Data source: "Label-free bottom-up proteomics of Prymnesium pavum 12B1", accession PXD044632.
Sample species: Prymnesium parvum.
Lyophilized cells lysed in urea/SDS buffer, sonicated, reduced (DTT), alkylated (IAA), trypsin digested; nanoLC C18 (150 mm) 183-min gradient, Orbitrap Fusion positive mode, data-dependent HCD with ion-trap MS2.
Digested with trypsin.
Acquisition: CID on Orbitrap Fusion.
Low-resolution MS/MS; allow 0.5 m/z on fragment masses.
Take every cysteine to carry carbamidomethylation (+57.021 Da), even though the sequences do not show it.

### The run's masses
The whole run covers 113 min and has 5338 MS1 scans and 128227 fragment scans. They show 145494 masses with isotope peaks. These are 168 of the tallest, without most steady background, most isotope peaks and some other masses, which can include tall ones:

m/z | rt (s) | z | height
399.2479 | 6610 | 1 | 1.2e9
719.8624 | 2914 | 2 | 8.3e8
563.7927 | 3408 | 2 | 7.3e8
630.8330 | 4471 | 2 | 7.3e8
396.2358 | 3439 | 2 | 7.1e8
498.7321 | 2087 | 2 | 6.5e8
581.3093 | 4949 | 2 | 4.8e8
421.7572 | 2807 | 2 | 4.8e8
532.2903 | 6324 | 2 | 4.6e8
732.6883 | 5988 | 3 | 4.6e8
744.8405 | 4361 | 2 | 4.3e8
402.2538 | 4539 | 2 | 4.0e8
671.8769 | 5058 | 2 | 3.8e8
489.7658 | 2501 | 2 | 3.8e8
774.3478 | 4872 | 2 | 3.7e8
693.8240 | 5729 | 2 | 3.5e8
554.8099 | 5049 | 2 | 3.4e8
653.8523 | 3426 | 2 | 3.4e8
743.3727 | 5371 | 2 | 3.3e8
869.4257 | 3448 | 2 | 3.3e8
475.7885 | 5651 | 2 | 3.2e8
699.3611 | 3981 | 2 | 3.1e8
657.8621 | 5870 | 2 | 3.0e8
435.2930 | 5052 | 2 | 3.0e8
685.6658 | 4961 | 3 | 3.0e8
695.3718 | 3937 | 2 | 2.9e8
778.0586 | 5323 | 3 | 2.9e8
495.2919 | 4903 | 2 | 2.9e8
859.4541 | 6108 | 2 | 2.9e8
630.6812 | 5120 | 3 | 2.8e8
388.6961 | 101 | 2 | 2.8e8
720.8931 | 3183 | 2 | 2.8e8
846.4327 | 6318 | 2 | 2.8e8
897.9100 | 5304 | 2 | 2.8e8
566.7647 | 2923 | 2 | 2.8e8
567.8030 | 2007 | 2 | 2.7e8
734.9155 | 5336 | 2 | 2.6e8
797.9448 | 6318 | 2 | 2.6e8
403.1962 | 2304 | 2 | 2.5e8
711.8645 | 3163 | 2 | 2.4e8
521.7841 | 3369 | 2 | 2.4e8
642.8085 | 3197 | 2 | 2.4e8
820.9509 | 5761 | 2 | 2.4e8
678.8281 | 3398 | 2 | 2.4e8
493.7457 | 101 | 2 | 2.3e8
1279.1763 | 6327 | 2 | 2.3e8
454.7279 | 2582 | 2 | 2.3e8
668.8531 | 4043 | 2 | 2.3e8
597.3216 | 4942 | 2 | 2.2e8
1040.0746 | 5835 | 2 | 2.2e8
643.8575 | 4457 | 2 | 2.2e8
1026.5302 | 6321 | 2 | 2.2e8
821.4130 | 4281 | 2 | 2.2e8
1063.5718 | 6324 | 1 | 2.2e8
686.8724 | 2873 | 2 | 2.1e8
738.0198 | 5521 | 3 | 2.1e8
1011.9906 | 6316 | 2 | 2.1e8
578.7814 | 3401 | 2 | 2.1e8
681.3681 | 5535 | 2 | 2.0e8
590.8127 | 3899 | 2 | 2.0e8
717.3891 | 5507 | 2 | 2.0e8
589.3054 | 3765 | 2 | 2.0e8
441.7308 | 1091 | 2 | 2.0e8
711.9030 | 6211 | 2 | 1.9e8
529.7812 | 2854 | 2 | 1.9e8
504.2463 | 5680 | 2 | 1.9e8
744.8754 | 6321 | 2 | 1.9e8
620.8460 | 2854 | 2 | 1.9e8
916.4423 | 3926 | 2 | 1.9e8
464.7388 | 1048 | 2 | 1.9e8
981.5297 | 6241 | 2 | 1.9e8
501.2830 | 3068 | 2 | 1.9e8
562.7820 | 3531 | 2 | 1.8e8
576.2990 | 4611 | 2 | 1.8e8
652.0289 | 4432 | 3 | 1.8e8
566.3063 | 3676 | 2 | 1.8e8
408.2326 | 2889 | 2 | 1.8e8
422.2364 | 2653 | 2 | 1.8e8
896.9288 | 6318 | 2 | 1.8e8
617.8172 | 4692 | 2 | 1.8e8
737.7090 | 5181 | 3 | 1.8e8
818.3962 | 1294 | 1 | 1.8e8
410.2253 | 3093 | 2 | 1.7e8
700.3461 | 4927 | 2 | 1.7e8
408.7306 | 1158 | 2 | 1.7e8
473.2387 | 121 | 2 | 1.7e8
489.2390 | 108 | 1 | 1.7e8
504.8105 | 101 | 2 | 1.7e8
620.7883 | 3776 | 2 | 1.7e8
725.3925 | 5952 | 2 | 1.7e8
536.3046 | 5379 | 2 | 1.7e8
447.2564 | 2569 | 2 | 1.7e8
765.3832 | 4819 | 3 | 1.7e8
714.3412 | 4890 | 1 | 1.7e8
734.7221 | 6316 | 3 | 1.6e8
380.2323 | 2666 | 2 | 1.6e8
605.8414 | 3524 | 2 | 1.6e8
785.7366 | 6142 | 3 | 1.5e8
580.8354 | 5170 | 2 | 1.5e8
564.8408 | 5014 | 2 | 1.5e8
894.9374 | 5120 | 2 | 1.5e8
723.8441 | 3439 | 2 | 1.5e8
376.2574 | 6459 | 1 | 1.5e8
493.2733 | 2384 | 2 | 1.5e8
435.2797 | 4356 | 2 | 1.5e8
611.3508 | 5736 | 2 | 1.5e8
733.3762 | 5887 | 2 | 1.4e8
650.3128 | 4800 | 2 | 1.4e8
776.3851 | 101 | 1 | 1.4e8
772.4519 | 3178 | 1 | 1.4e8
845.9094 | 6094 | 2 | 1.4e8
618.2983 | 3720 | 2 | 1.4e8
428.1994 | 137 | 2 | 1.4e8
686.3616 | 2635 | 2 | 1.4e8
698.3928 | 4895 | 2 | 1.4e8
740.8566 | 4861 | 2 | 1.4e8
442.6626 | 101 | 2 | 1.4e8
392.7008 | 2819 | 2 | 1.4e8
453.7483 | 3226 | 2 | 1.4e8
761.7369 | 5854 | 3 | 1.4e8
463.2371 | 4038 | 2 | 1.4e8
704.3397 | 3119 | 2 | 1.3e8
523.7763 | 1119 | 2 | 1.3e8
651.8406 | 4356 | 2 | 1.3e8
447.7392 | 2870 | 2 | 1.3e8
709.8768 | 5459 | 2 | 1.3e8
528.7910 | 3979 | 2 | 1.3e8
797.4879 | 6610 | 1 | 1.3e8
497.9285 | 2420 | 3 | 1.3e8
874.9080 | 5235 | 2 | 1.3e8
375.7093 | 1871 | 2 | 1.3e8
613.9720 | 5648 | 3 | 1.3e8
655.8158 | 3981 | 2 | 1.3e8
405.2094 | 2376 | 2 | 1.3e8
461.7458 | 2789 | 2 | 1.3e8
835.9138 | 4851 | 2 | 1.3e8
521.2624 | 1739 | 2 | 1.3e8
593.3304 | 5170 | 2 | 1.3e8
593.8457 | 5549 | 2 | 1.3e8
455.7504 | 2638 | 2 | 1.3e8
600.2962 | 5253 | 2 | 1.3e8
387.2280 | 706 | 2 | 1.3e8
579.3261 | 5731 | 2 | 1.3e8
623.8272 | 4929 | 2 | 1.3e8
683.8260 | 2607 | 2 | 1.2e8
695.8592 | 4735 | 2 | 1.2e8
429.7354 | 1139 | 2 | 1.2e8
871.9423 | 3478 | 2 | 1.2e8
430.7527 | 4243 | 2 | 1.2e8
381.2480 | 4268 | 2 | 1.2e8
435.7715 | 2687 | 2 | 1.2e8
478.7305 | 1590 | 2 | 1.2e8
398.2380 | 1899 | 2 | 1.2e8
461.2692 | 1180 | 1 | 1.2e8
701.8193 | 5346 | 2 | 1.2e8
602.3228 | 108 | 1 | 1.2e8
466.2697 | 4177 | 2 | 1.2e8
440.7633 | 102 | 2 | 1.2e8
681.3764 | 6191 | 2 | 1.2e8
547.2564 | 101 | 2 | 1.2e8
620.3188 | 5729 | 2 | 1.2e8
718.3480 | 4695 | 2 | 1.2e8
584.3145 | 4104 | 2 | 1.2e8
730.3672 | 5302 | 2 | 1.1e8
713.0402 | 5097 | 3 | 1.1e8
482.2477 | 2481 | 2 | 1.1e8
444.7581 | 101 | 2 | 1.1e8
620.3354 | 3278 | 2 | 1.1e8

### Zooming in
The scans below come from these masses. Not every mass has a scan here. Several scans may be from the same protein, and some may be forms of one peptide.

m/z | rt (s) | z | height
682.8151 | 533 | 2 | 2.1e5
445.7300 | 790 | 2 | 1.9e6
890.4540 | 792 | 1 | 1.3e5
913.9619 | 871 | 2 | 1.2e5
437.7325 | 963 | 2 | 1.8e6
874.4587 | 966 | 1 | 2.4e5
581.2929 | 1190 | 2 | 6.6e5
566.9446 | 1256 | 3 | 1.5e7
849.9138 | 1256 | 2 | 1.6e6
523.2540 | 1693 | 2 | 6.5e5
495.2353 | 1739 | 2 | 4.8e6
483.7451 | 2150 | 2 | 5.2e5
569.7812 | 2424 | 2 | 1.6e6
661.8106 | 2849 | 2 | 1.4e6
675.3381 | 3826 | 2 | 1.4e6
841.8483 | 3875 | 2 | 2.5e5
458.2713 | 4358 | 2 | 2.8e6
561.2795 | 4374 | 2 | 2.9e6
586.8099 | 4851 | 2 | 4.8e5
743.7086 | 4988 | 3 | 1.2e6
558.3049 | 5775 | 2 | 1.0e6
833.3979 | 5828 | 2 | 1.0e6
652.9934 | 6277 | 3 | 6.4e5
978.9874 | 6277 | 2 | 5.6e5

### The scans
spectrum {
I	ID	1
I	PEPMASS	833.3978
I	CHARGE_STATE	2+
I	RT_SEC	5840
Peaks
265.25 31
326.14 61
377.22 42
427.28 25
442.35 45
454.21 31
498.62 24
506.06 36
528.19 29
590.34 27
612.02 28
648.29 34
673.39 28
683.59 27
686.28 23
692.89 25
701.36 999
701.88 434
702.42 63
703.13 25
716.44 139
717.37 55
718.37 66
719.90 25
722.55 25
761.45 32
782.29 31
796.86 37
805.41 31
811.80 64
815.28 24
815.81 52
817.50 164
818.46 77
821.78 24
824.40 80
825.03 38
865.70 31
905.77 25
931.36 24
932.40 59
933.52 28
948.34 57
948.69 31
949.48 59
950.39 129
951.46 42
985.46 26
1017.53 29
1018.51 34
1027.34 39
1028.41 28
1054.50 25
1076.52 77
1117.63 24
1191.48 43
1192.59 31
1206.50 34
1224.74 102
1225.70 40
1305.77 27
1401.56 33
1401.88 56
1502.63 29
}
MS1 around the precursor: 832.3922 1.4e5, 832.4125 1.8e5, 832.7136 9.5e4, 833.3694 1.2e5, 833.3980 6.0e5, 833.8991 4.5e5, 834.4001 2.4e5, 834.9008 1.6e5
Peaks accounted for: 377.22 [y3] | 716.44 [y6] | 817.50 [y7] | 948.34 [y8] | 1076.52 [y9] | 1191.48 [y10] | 1401.56 [y12] | 265.25 [b2] | 590.34 [b5] | 718.37 [b6] | 950.39 [b8] | 932.40 [b8-H2O] | 701.36 [y12++ or b6-NH3] | 824.40 [p-H2O++] | 717.37 [y6 13C] | 818.46 [y7 13C] | 951.46 [b8 13C] | 1192.59 [y10 13C]
Interpretation: TYPLDQMTPLEMAR
Conf.: firm, 99%
Could also be: -

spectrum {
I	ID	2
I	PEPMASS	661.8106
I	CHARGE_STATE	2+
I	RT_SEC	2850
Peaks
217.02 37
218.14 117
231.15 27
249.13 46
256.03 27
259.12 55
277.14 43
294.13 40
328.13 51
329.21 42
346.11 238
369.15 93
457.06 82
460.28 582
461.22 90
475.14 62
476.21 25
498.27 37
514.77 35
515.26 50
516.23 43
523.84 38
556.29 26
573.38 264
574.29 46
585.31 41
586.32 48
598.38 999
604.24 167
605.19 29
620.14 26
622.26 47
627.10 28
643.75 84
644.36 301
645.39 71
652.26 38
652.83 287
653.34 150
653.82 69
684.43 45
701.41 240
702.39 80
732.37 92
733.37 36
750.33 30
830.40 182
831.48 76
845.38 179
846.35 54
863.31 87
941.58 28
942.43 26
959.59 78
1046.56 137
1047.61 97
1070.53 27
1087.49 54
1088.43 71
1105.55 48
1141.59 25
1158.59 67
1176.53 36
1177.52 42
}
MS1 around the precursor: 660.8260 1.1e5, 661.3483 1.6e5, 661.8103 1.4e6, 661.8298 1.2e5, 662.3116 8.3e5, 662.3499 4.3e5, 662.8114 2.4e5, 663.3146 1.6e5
Peaks accounted for: 218.14 [y2] | 460.28 [y4] | 573.38 [y5] | 701.41 [y6] | 830.40 [y7] | 959.59 [y8] | 1046.56 [y9] | 523.84 [y9++] | 277.14 [b2] | 622.26 [b5] | 750.33 [b6] | 863.31 [b7] | 1105.55 [b9] | 328.13 [y3-H2O] | 556.29 [y5-NH3] | 684.43 [y6-NH3] | 941.58 [y8-H2O] | 259.12 [b2-H2O] | 346.11 [b3-H2O] | 475.14 [b4-H2O] | 604.24 [b5-H2O] | 732.37 [b6-H2O] | 845.38 [b7-H2O] | 1087.49 [b9-H2O] | 1088.43 [b9-NH3] | 1158.59 [b10-H2O] | 249.13 [a2] | 652.83 [p-H2O++] | 461.22 [y4 13C] | 574.29 [y5 13C] | 605.19 [b5-H2O 13C] | 702.39 [y6 13C] | 831.48 [y7 13C] | 1047.61 [y9 13C]
Interpretation: EFSEEQLNQAK
Conf.: firm, 99%
Could also be: -

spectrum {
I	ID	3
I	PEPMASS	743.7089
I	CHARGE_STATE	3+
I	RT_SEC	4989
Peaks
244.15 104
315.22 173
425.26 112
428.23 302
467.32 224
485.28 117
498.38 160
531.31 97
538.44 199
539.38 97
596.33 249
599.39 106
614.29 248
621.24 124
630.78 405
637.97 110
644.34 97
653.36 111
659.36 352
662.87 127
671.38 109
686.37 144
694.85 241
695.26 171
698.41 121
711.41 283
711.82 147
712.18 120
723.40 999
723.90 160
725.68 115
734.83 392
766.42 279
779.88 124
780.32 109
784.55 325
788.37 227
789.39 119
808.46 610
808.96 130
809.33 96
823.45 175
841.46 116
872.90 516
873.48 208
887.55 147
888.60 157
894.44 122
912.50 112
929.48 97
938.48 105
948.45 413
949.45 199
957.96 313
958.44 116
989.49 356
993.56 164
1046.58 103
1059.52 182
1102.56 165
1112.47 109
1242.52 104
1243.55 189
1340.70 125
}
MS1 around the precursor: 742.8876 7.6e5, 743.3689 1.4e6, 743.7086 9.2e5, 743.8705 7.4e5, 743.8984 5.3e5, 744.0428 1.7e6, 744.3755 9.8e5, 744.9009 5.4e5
Peaks accounted for: 659.36 [y13++] | 694.85 [y14++] | 872.90 [y18++] | 929.48 [y19++] | 957.96 [y20++] | 993.56 [y21++] | 662.87 [y21+++] | 244.15 [b3] | 315.22 [b4] | 485.28 [b6] | 841.46 [b10] | 912.50 [b11] | 599.39 [b14++] | 887.55 [b20++] | 467.32 [b6-H2O] | 823.45 [b10-H2O] | 894.44 [b11-H2O] | 596.33 [b7-H2O or y6-H2O] | 614.29 [y6 or b7] | 653.36 [b8-H2O or y7-H2O] | 671.38 [y7 or b8] | 723.40 [y15++ or b16++] | 766.42 [b9-H2O or y8-H2O] | 779.88 [y16++ or b17++] | 784.55 [y8 or b9] | 808.46 [y17++ or b18++]
Interpretation: ATAAGLEGLGASTPTFIGTGSHGR
Conf.: good, 90%
Could also be: -

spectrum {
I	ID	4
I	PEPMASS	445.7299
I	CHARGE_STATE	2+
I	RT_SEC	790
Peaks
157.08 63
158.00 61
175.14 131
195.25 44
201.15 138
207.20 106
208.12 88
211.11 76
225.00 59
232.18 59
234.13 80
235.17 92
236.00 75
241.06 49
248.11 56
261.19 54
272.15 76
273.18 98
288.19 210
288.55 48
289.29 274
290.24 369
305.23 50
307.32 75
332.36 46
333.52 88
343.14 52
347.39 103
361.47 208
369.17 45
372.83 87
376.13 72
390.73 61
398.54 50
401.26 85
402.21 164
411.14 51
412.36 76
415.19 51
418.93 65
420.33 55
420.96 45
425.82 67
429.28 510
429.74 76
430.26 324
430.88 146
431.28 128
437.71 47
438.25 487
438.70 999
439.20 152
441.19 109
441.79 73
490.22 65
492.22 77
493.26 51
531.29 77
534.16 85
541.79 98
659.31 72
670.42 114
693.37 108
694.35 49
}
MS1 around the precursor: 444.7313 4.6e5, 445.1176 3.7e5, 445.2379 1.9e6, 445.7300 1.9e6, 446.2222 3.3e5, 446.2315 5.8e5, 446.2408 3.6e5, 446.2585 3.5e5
Peaks accounted for: 175.14 [y1] | 290.24 [y2] | 490.22 [y4] | 402.21 [y7++] | 201.15 [b2] | 288.19 [b3] | 401.26 [b4] | 272.15 [y2-H2O] | 273.18 [y2-NH3]
Interpretation: SLSIEADR
Conf.: good, 90%
Could also be: -

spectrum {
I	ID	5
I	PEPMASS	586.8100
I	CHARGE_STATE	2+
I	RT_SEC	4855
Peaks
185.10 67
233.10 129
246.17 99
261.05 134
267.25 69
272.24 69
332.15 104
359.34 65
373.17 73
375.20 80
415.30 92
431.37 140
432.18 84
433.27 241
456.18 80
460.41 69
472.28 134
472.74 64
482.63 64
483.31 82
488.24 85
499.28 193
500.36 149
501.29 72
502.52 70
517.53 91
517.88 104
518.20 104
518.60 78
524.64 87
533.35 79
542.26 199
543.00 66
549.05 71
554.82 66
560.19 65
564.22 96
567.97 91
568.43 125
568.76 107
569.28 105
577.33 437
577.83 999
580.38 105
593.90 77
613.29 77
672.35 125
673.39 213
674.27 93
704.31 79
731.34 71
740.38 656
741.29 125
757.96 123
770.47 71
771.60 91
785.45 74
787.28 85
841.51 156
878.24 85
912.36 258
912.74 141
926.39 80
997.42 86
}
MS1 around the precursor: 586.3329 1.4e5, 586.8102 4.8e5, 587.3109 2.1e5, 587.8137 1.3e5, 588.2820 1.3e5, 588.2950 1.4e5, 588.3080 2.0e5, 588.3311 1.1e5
Peaks accounted for: 272.24 [y2] | 740.38 [y6] | 841.51 [y7] | 912.36 [y8] | 261.05 [b2] | 332.15 [b3] | 433.27 [b4] | 415.30 [b4-H2O] | 233.10 [a2] | 577.83 [p-H2O++] | 741.29 [y6 13C]
Interpretation: FLATPANWPR
Conf.: good, 90%
Could also be: -

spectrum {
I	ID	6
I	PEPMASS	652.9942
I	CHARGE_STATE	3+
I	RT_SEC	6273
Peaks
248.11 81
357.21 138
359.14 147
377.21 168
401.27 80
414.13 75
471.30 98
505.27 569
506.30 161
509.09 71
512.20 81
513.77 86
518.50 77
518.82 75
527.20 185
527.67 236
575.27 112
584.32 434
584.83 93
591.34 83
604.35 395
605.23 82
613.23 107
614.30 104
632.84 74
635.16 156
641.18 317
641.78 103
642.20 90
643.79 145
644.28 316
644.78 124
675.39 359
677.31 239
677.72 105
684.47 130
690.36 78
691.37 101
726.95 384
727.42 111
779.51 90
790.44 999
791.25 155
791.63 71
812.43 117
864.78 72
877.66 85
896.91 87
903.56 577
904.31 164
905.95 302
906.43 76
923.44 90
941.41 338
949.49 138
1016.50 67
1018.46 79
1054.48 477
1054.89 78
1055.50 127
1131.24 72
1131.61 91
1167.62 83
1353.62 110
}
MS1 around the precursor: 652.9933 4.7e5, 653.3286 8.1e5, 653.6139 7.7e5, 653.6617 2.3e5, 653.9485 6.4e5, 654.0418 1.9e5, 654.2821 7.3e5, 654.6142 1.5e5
Peaks accounted for: 248.11 [y2] | 377.21 [y3] | 505.27 [y4] | 604.35 [y5] | 675.39 [y6] | 790.44 [y7] | 903.56 [y8] | 1016.50 [y9] | 509.09 [y9++] | 613.23 [b6] | 684.47 [b7] | 812.43 [b8] | 941.41 [b9] | 471.30 [b9++] | 1054.48 [b10] | 527.67 [b10++] | 1167.62 [b11] | 584.32 [b11++] | 641.78 [b12++] | 1353.62 [b13] | 677.31 [b13++] | 726.95 [b14++] | 905.95 [b17++] | 359.14 [y3-H2O] | 923.44 [b9-H2O] | 518.82 [b10-H2O++] | 575.27 [b11-H2O++] | 632.84 [b12-H2O++] | 896.91 [b17-H2O++] | 506.30 [y4 13C] | 605.23 [y5 13C] | 791.25 [y7 13C]
Interpretation: VGTPEEAQEILDAVQETK
Conf.: firm, 99%
Could also be: -

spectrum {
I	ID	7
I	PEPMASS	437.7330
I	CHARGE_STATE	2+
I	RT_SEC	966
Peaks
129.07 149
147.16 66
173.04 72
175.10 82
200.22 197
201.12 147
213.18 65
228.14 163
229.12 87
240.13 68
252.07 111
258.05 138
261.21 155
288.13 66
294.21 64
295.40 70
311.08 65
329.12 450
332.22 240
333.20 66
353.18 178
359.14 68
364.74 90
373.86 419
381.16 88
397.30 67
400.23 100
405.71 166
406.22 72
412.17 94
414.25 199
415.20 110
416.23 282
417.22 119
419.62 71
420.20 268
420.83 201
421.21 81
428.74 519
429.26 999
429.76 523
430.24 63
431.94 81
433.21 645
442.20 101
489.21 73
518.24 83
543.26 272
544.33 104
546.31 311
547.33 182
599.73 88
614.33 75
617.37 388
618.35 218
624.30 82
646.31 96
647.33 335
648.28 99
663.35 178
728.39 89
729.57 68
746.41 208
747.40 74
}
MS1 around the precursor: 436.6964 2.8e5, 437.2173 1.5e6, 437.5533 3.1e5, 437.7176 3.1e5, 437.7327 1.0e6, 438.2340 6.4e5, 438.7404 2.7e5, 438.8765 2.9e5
Peaks accounted for: 147.16 [y1] | 261.21 [y2] | 332.22 [y3] | 433.21 [y4] | 546.31 [y5] | 617.37 [y6] | 746.41 [y7] | 373.86 [y7++] | 129.07 [b2] | 258.05 [b3] | 329.12 [b4] | 442.20 [b5] | 543.26 [b6] | 614.33 [b7] | 728.39 [b8] | 416.23 [y4-NH3] | 240.13 [b3-H2O] | 311.08 [b4-H2O] | 414.25 [a5] | 428.74 [p-H2O++] | 544.33 [b6 13C] | 747.40 [y7 13C]
Interpretation: GAEALTANK
Conf.: firm, 99%
Could also be: -

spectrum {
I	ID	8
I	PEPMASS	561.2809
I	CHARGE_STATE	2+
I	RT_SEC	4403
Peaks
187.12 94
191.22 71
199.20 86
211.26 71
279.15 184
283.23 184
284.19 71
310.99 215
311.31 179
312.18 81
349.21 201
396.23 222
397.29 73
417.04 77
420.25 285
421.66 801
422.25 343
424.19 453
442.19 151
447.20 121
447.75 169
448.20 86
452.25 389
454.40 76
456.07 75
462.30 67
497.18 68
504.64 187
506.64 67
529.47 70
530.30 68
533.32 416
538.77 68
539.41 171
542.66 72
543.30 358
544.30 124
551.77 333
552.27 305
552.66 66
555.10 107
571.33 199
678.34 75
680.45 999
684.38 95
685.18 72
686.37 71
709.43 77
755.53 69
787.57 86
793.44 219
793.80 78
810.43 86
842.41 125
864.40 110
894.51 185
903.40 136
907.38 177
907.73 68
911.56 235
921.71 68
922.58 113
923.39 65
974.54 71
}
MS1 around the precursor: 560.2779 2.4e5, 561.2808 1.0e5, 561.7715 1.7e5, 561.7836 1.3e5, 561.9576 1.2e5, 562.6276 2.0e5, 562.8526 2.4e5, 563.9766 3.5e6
Peaks accounted for: no ion series assigned
Interpretation: none found

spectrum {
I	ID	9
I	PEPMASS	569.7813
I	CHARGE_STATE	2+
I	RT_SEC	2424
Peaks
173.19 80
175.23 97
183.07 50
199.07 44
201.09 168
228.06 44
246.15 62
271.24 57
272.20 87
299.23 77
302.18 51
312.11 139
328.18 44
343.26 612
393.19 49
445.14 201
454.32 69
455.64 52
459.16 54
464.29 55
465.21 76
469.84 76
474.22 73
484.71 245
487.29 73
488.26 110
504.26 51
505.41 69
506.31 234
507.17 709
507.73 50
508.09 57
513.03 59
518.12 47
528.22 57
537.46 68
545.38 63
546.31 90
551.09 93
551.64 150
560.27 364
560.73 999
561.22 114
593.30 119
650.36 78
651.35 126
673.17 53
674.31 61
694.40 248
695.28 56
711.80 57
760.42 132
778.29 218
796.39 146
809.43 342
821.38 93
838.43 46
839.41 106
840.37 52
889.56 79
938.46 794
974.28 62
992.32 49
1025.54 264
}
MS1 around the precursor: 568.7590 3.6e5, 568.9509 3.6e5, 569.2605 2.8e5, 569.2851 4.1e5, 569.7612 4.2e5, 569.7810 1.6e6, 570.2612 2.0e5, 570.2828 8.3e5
Peaks accounted for: 246.15 [y2] | 343.26 [y3] | 506.31 [y4] | 593.30 [y5] | 694.40 [y6] | 809.43 [y7] | 938.46 [y8] | 469.84 [y8++] | 1025.54 [y9] | 201.09 [b2] | 445.14 [b4] | 546.31 [b5] | 796.39 [b7] | 488.26 [y4-H2O] | 183.07 [b2-H2O] | 312.11 [b3-H2O] | 528.22 [b5-H2O] | 778.29 [b7-H2O] | 173.19 [a2] | 302.18 [a3] | 560.73 [p-H2O++] | 695.28 [y6 13C]
Interpretation: LSEDTSYPVK
Conf.: firm, 99%
Could also be: -

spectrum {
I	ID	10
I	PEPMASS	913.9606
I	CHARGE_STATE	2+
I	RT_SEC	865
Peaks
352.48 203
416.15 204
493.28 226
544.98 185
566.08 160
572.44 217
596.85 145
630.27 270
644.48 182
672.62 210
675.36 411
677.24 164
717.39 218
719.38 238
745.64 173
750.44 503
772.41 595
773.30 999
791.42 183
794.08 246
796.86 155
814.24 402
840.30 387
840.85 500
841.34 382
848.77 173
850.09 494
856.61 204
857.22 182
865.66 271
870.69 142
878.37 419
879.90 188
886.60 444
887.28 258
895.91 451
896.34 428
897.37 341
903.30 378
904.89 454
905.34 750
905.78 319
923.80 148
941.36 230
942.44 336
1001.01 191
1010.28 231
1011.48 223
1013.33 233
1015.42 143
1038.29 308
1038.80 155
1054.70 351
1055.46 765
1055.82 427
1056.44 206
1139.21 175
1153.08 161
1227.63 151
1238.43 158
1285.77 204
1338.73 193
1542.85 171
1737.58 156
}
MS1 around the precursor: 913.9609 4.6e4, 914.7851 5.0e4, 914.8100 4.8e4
Peaks accounted for: 773.30 [y7] | 1055.46 [y10] | 1227.63 [y12] | 850.09 [y17++] | 772.41 [b8] | 1054.70 [b11] | 1338.73 [y14-NH3] | 572.44 [a6] | 840.85 [b17++ or y17-H2O++] | 905.34 [p-H2O++]
Interpretation: KTLEAGGDGPKPADNTQK
Conf.: good, 90%
Could also be: -

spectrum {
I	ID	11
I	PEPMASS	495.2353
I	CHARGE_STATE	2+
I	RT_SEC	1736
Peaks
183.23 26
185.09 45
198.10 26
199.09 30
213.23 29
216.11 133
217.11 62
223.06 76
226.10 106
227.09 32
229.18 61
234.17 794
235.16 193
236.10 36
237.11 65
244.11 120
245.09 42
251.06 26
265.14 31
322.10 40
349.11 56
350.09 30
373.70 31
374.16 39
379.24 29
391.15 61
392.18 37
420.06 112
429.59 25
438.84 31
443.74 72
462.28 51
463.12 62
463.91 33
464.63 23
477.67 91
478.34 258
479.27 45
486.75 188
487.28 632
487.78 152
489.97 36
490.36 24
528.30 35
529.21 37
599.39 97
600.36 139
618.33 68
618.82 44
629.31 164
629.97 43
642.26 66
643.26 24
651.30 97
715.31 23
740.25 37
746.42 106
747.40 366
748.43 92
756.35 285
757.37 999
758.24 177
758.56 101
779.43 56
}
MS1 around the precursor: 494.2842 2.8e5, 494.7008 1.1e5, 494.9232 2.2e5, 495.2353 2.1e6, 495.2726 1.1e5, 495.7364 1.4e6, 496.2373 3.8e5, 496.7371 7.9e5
Peaks accounted for: 234.17 [y2] | 349.11 [y3] | 462.28 [y4] | 599.39 [y5] | 746.42 [y6] | 244.11 [b2] | 391.15 [b3] | 528.30 [b4] | 756.35 [b6] | 226.10 [b2-H2O] | 374.16 [b3-NH3] | 216.11 [a2 or y2-H2O]
Interpretation: NEFHLDSK
Conf.: firm, 99%
Could also be: -

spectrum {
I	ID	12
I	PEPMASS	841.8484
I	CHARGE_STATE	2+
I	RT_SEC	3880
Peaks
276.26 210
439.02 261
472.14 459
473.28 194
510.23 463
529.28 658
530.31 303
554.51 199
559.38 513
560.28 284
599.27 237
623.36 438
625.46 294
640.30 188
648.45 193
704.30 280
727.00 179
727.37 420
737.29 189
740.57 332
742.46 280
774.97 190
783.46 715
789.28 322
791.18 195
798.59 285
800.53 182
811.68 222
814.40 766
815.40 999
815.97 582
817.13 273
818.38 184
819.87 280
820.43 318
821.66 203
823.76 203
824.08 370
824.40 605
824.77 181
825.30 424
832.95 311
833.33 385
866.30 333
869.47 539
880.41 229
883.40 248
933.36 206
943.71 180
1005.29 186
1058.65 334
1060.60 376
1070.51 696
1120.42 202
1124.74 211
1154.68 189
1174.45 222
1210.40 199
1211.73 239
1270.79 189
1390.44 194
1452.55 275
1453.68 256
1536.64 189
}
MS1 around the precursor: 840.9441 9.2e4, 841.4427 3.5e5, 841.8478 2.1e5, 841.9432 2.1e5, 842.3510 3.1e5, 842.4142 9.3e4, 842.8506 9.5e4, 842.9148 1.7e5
Peaks accounted for: 276.26 [y2] | 510.23 [y4] | 783.46 [y6] | 1060.60 [y8] | 1174.45 [y9] | 1452.55 [y11] | 727.00 [y11++] | 737.29 [b6] | 1536.64 [b12] | 883.40 [b7-NH3] | 623.36 [b5 or y5] | 833.33 [p-H2O++] | 1453.68 [y11 13C]
Interpretation: TEYDNNYCLAYEK
Conf.: firm, 99%
Could also be: -

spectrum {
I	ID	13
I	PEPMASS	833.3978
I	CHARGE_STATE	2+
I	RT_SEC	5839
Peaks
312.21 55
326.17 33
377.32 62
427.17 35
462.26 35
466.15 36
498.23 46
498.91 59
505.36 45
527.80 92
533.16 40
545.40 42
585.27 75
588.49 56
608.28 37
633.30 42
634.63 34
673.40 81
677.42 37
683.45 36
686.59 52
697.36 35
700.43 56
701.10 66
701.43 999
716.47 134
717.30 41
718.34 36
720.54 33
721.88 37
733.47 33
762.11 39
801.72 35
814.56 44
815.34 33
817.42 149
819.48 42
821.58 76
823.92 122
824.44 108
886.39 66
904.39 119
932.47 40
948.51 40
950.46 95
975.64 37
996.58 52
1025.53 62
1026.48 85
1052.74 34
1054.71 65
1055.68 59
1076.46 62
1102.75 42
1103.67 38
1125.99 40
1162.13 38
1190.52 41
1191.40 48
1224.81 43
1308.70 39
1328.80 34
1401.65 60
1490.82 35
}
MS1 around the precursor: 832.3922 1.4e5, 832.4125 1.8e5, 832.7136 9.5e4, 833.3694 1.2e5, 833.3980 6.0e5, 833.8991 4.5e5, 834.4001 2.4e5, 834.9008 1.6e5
Same precursor as scan 1 and at about the same time. Shared peaks include that scan's b8, y3, y6, y7, y8, y9 and y12.
Peaks accounted for: 377.32 [y3] | 716.47 [y6] | 817.42 [y7] | 948.51 [y8] | 1076.46 [y9] | 1401.65 [y12] | 950.46 [b8] | 700.43 [b6-H2O] | 932.47 [b8-H2O] | 701.43 [y12++ or b6-NH3] | 823.92 [p-H2O++] | 717.30 [y6 13C]
Interpretation: TYPLDQMTPLEMAR
Conf.: firm, 99%
Could also be: -

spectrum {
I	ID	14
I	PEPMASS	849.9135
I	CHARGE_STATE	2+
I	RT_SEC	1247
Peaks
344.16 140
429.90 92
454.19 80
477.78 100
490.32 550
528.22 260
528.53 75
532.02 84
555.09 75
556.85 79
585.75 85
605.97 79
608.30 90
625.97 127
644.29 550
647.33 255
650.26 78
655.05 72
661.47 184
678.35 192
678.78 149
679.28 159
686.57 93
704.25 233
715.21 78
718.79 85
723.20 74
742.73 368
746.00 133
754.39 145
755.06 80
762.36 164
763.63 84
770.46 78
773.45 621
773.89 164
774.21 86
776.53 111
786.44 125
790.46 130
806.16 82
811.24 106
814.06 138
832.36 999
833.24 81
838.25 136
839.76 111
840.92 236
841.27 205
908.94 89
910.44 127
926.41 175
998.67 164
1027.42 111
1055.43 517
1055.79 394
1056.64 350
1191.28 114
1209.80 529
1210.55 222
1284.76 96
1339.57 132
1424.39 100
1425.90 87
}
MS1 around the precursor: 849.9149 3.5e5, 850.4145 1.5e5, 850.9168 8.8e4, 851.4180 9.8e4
Relative to scan 10, the neutral mass is about 128.09 Da lighter. The peaks in common include scan 10's y7 and y10. Moved by the same mass: scan 10's b8 to 644.29 (b7 here), b11 to 926.41 (b10 here).
Peaks accounted for: 490.32 [y4] | 773.45 [y7] | 998.67 [y9] | 1055.43 [y10] | 528.53 [y10++] | 585.75 [y11++] | 1284.76 [y13] | 678.35 [y14++] | 742.73 [y15++] | 344.16 [b3] | 644.29 [b7] | 926.41 [b10] | 1209.80 [b13] | 454.19 [b5-H2O] | 770.46 [a9] | 840.92 [p-H2O++]
Interpretation: TLEAGGDGPKPADNTQK
Conf.: firm, 99%
Could also be: -

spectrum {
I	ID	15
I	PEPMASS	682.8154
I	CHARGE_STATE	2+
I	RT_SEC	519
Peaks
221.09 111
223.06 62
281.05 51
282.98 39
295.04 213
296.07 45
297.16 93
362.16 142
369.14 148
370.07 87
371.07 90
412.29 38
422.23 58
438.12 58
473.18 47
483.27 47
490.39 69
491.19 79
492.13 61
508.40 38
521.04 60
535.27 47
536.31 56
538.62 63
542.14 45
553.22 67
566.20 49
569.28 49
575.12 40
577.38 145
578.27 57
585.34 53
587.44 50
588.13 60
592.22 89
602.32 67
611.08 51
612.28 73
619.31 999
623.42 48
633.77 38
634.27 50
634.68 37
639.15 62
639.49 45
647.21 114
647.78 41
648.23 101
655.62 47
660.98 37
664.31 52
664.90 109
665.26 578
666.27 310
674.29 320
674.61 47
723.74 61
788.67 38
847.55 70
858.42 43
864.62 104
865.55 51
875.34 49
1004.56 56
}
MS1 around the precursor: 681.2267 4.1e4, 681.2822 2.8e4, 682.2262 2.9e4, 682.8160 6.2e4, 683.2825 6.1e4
Peaks accounted for: 362.16 [y3] | 490.39 [y5] | 577.38 [y6] | 864.62 [y9] | 647.21 [y13++] | 875.34 [b9] | 412.29 [b4-H2O] | 483.27 [b5-H2O] | 858.42 [b9-NH3] | 674.29 [p-H2O++] | 578.27 [y6 13C] | 865.55 [y9 13C]
Interpretation: AEQTASEASGASQK
Conf.: firm, 99%
Could also be: -

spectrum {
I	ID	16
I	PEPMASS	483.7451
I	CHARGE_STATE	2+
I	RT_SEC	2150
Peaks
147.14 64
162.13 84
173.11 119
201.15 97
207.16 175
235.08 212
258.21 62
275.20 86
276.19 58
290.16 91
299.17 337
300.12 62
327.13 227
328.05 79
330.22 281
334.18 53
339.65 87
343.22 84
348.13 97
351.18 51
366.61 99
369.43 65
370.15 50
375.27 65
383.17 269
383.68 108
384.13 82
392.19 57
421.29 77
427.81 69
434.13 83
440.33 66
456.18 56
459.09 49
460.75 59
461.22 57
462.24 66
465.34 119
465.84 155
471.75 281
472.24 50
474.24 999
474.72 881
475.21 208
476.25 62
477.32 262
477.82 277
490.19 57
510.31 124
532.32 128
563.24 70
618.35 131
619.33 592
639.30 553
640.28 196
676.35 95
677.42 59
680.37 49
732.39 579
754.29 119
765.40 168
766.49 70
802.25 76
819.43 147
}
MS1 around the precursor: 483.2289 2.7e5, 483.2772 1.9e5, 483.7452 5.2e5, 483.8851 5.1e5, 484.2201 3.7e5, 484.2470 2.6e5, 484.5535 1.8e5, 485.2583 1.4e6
Peaks accounted for: 147.14 [y1] | 275.20 [y2] | 532.32 [y4] | 619.33 [y5] | 732.39 [y6] | 819.43 [y7] | 235.08 [b2] | 348.13 [b3] | 563.24 [b5] | 330.22 [b3-H2O] | 207.16 [a2] | 474.72 [p-H2O++]
Interpretation: FSISQEQK
Conf.: firm, 98%
Could also be: -

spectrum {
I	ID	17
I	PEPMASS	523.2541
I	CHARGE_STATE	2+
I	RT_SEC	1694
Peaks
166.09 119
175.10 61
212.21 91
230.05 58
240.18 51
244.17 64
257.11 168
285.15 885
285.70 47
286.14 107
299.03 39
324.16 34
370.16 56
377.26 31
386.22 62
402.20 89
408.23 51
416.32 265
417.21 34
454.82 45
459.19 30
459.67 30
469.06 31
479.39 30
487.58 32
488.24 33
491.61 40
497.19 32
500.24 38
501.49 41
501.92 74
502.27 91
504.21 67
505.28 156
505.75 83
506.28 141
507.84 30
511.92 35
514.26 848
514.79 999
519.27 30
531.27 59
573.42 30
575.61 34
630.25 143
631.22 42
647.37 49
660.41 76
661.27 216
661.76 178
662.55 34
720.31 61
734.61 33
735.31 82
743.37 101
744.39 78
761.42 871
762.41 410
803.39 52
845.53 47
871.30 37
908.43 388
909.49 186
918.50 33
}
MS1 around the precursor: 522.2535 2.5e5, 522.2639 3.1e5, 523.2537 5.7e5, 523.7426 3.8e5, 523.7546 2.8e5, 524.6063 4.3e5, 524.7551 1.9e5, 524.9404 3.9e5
Peaks accounted for: 175.10 [y1] | 416.32 [y3] | 531.27 [y4] | 660.41 [y5] | 761.42 [y6] | 908.43 [y7] | 285.15 [b2] | 386.22 [b3] | 630.25 [b5] | 743.37 [y6-H2O] | 497.19 [b4-H2O] | 257.11 [a2] | 514.26 [p-H2O++] | 417.21 [y3 13C] | 631.22 [b5 13C] | 762.41 [y6 13C] | 909.49 [y7 13C]
Interpretation: HFTEDQLR
Conf.: firm, 99%
Could also be: -

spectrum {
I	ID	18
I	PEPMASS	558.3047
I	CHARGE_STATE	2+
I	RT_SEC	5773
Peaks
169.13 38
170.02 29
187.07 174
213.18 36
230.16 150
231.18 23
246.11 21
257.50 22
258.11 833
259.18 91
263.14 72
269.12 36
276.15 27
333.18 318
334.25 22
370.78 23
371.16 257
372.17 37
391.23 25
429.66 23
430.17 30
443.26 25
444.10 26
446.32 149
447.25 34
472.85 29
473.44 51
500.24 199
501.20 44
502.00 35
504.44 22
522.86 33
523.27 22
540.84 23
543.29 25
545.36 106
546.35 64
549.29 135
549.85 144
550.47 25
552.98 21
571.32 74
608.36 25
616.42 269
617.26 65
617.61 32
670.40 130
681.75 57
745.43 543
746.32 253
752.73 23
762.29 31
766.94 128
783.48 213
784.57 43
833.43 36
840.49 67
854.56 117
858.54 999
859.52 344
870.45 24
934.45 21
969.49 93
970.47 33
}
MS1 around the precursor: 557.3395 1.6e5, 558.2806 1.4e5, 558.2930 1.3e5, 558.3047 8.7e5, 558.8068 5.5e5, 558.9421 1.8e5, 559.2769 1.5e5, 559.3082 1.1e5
Peaks accounted for: 276.15 [y2] | 333.18 [y3] | 446.32 [y4] | 545.36 [y5] | 616.42 [y6] | 745.43 [y7] | 858.54 [y8] | 522.86 [y9++] | 258.11 [b2] | 371.16 [b3] | 500.24 [b4] | 571.32 [b5] | 670.40 [b6] | 783.48 [b7] | 969.49 [b9] | 230.16 [a2] | 543.29 [a5] | 549.29 [p-H2O++] | 372.17 [b3 13C] | 447.25 [y4 13C] | 501.20 [b4 13C] | 617.26 [y6 13C] | 746.32 [y7 13C] | 784.57 [b7 13C] | 859.52 [y8 13C] | 970.47 [b9 13C]
Interpretation: AWIEAVLGEK
Conf.: firm, 99%
Could also be: -

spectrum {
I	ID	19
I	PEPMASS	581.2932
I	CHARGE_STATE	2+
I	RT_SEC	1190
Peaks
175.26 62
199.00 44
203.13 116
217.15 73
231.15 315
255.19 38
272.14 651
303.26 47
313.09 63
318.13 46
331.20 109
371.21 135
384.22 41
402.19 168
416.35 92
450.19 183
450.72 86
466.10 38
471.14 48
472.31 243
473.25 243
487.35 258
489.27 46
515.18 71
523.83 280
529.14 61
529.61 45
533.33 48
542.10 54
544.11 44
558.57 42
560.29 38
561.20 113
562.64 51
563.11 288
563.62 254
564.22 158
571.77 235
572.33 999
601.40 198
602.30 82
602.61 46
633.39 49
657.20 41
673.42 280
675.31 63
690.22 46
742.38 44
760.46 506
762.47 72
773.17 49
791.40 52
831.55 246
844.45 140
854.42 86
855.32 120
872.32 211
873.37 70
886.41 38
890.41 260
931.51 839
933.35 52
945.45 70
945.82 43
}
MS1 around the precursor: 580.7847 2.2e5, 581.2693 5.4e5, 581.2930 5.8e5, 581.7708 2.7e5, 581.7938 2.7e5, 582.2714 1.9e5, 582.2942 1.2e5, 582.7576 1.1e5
Peaks accounted for: 175.26 [y1] | 303.26 [y2] | 416.35 [y3] | 487.35 [y4] | 673.42 [y6] | 760.46 [y7] | 831.55 [y8] | 945.45 [y9] | 523.83 [y10++] | 217.15 [b2] | 331.20 [b3] | 402.19 [b4] | 489.27 [b5] | 560.29 [b6] | 675.31 [b7] | 742.38 [y7-H2O] | 199.00 [b2-H2O] | 313.09 [b3-H2O] | 384.22 [b4-H2O] | 471.14 [b5-H2O] | 657.20 [b7-H2O] | 572.33 [p-H2O++]
Interpretation: DTNASADALKR
Conf.: firm, 99%
Could also be: -

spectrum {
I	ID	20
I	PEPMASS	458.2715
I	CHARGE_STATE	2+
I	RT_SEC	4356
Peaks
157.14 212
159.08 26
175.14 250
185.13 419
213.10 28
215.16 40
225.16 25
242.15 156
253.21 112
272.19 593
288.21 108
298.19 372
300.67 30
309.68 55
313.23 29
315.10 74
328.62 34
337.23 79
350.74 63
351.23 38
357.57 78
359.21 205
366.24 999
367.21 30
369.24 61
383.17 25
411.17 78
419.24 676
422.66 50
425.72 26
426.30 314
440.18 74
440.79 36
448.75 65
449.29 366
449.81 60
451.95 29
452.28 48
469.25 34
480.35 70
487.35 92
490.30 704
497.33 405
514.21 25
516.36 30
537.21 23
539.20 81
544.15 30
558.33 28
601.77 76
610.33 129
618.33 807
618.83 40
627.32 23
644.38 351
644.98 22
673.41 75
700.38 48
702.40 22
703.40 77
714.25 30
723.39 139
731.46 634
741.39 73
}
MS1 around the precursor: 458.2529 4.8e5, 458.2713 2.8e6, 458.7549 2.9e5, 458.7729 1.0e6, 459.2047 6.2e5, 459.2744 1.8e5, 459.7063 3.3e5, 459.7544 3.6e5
Peaks accounted for: 175.14 [y1] | 272.19 [y2] | 419.24 [y3] | 490.30 [y4] | 618.33 [y5] | 731.46 [y6] | 366.24 [y6++] | 185.13 [b2] | 298.19 [b3] | 426.30 [b4] | 497.33 [b5] | 644.38 [b6] | 741.39 [b7] | 480.35 [b5-NH3] | 627.32 [b6-NH3] | 723.39 [b7-H2O] | 157.14 [a2 or y1-H2O] | 449.29 [p-H2O++]
Interpretation: ALLQAFPR
Conf.: firm, 99%
Could also be: -

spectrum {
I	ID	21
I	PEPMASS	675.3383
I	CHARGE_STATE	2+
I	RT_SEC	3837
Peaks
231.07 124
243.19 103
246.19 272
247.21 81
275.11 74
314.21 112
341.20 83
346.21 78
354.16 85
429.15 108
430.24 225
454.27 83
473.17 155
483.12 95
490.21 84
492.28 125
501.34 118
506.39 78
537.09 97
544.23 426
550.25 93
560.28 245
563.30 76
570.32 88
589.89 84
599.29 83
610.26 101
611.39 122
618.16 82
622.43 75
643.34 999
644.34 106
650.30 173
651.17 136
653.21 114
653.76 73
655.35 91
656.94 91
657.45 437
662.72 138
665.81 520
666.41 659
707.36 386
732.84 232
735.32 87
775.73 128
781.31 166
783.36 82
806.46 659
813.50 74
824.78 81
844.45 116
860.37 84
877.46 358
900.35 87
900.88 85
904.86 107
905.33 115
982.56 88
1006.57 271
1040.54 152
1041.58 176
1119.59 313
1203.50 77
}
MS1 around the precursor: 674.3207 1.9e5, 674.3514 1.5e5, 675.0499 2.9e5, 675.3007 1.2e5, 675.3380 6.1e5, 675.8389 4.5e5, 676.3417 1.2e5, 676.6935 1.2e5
Peaks accounted for: 275.11 [y2] | 346.21 [y3] | 643.34 [y6] | 806.46 [y7] | 877.46 [y8] | 1006.57 [y9] | 1119.59 [y10] | 560.28 [y10++] | 231.07 [b2] | 473.17 [b4] | 544.23 [b5] | 707.36 [b6] | 1203.50 [b11] | 666.41 [p-H2O++] | 644.34 [y6 13C]
Interpretation: MVLEAYPEAAQK
Conf.: firm, 99%
Could also be: -

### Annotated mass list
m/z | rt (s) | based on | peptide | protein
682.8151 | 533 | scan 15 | AEQTASEASGASQK | Major facilitator superfamily (MFS) profile domain-containing protein (A0AB34K7B4)
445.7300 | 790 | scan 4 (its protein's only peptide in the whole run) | SLSIEADR | Uncharacterized protein (A0AB34J4Z2) (rests on one peptide)
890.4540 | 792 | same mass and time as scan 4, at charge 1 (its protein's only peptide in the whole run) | SLSIEADR | Uncharacterized protein (A0AB34J4Z2) (rests on one peptide)
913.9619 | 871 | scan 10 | KTLEAGGDGPKPADNTQK | Uncharacterized protein (A0AB34JA13)
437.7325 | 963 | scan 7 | GAEALTANK | Uncharacterized protein (A0AB34JVG9)
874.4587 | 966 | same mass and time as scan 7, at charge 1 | GAEALTANK | Uncharacterized protein (A0AB34JVG9)
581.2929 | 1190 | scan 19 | DTNASADALKR | Major facilitator superfamily (MFS) profile domain-containing protein (A0AB34K7B4)
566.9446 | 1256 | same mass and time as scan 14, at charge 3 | TLEAGGDGPKPADNTQK | Uncharacterized protein (A0AB34JA13)
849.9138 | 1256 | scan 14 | TLEAGGDGPKPADNTQK | Uncharacterized protein (A0AB34JA13)
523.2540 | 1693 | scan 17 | HFTEDQLR | Calponin-homology (CH) domain-containing protein (A0AB34J467)
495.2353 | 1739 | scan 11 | NEFHLDSK | Uncharacterized protein (A0AB34JA13)
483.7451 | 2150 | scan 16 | FSISQEQK | Major facilitator superfamily (MFS) profile domain-containing protein (A0AB34K7B4)
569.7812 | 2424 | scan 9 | LSEDTSYPVK | EGF-like domain-containing protein (A0AB34JWU2)
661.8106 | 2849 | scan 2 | EFSEEQLNQAK | Calponin-homology (CH) domain-containing protein (A0AB34J467)
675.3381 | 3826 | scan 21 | MVLEAYPEAAQK | Uncharacterized protein (A0AB34JVG9)
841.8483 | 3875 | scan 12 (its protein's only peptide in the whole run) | TEYDNNYCLAYEK | Ionotropic glutamate receptor C-terminal domain-containing protein (A0AB34JUG7) (rests on one peptide)
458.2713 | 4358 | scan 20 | ALLQAFPR | Uncharacterized protein (A0AB34JVG9)
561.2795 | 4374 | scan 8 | unassigned | -
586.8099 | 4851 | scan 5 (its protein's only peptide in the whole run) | FLATPANWPR | Glutaredoxin domain-containing protein (A0AB34IF90) (rests on one peptide)
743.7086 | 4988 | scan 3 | ATAAGLEGLGASTPTFIGTGSHGR | Calponin-homology (CH) domain-containing protein (A0AB34J467)
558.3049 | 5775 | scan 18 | AWIEAVLGEK | Calponin-homology (CH) domain-containing protein (A0AB34J467)
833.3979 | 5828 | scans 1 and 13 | TYPLDQMTPLEMAR | Uncharacterized protein (A0AB34JVG9)
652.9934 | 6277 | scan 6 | VGTPEEAQEILDAVQETK | Uncharacterized protein (A0AB34JVG9)
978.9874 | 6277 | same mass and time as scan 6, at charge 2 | VGTPEEAQEILDAVQETK | Uncharacterized protein (A0AB34JVG9)

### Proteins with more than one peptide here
- Scans 1, 6, 7, 13, 20 and 21: 5 peptides of Uncharacterized protein (AB1Y20_019799, A0AB34JVG9). These scans cover residues 127-138, 171-179, 197-204, 210-223 and 231-248 of its 266 residues.
- Scans 2, 3, 17 and 18: 4 peptides of Calponin-homology (CH) domain-containing protein (AB1Y20_005402, A0AB34J467). These scans cover residues 7-16, 125-135, 384-391 and 424-447 of its 463 residues.
- Scans 10, 11 and 14: 3 peptides of Uncharacterized protein (AB1Y20_002008, A0AB34JA13). These scans cover residues 52-59 and 197-214 of its 230 residues.
- Scans 15, 16 and 19: 3 peptides of Major facilitator superfamily (MFS) profile domain-containing protein (AB1Y20_000695, A0AB34K7B4). These scans cover residues 235-248, 278-285 and 317-327 of its 685 residues.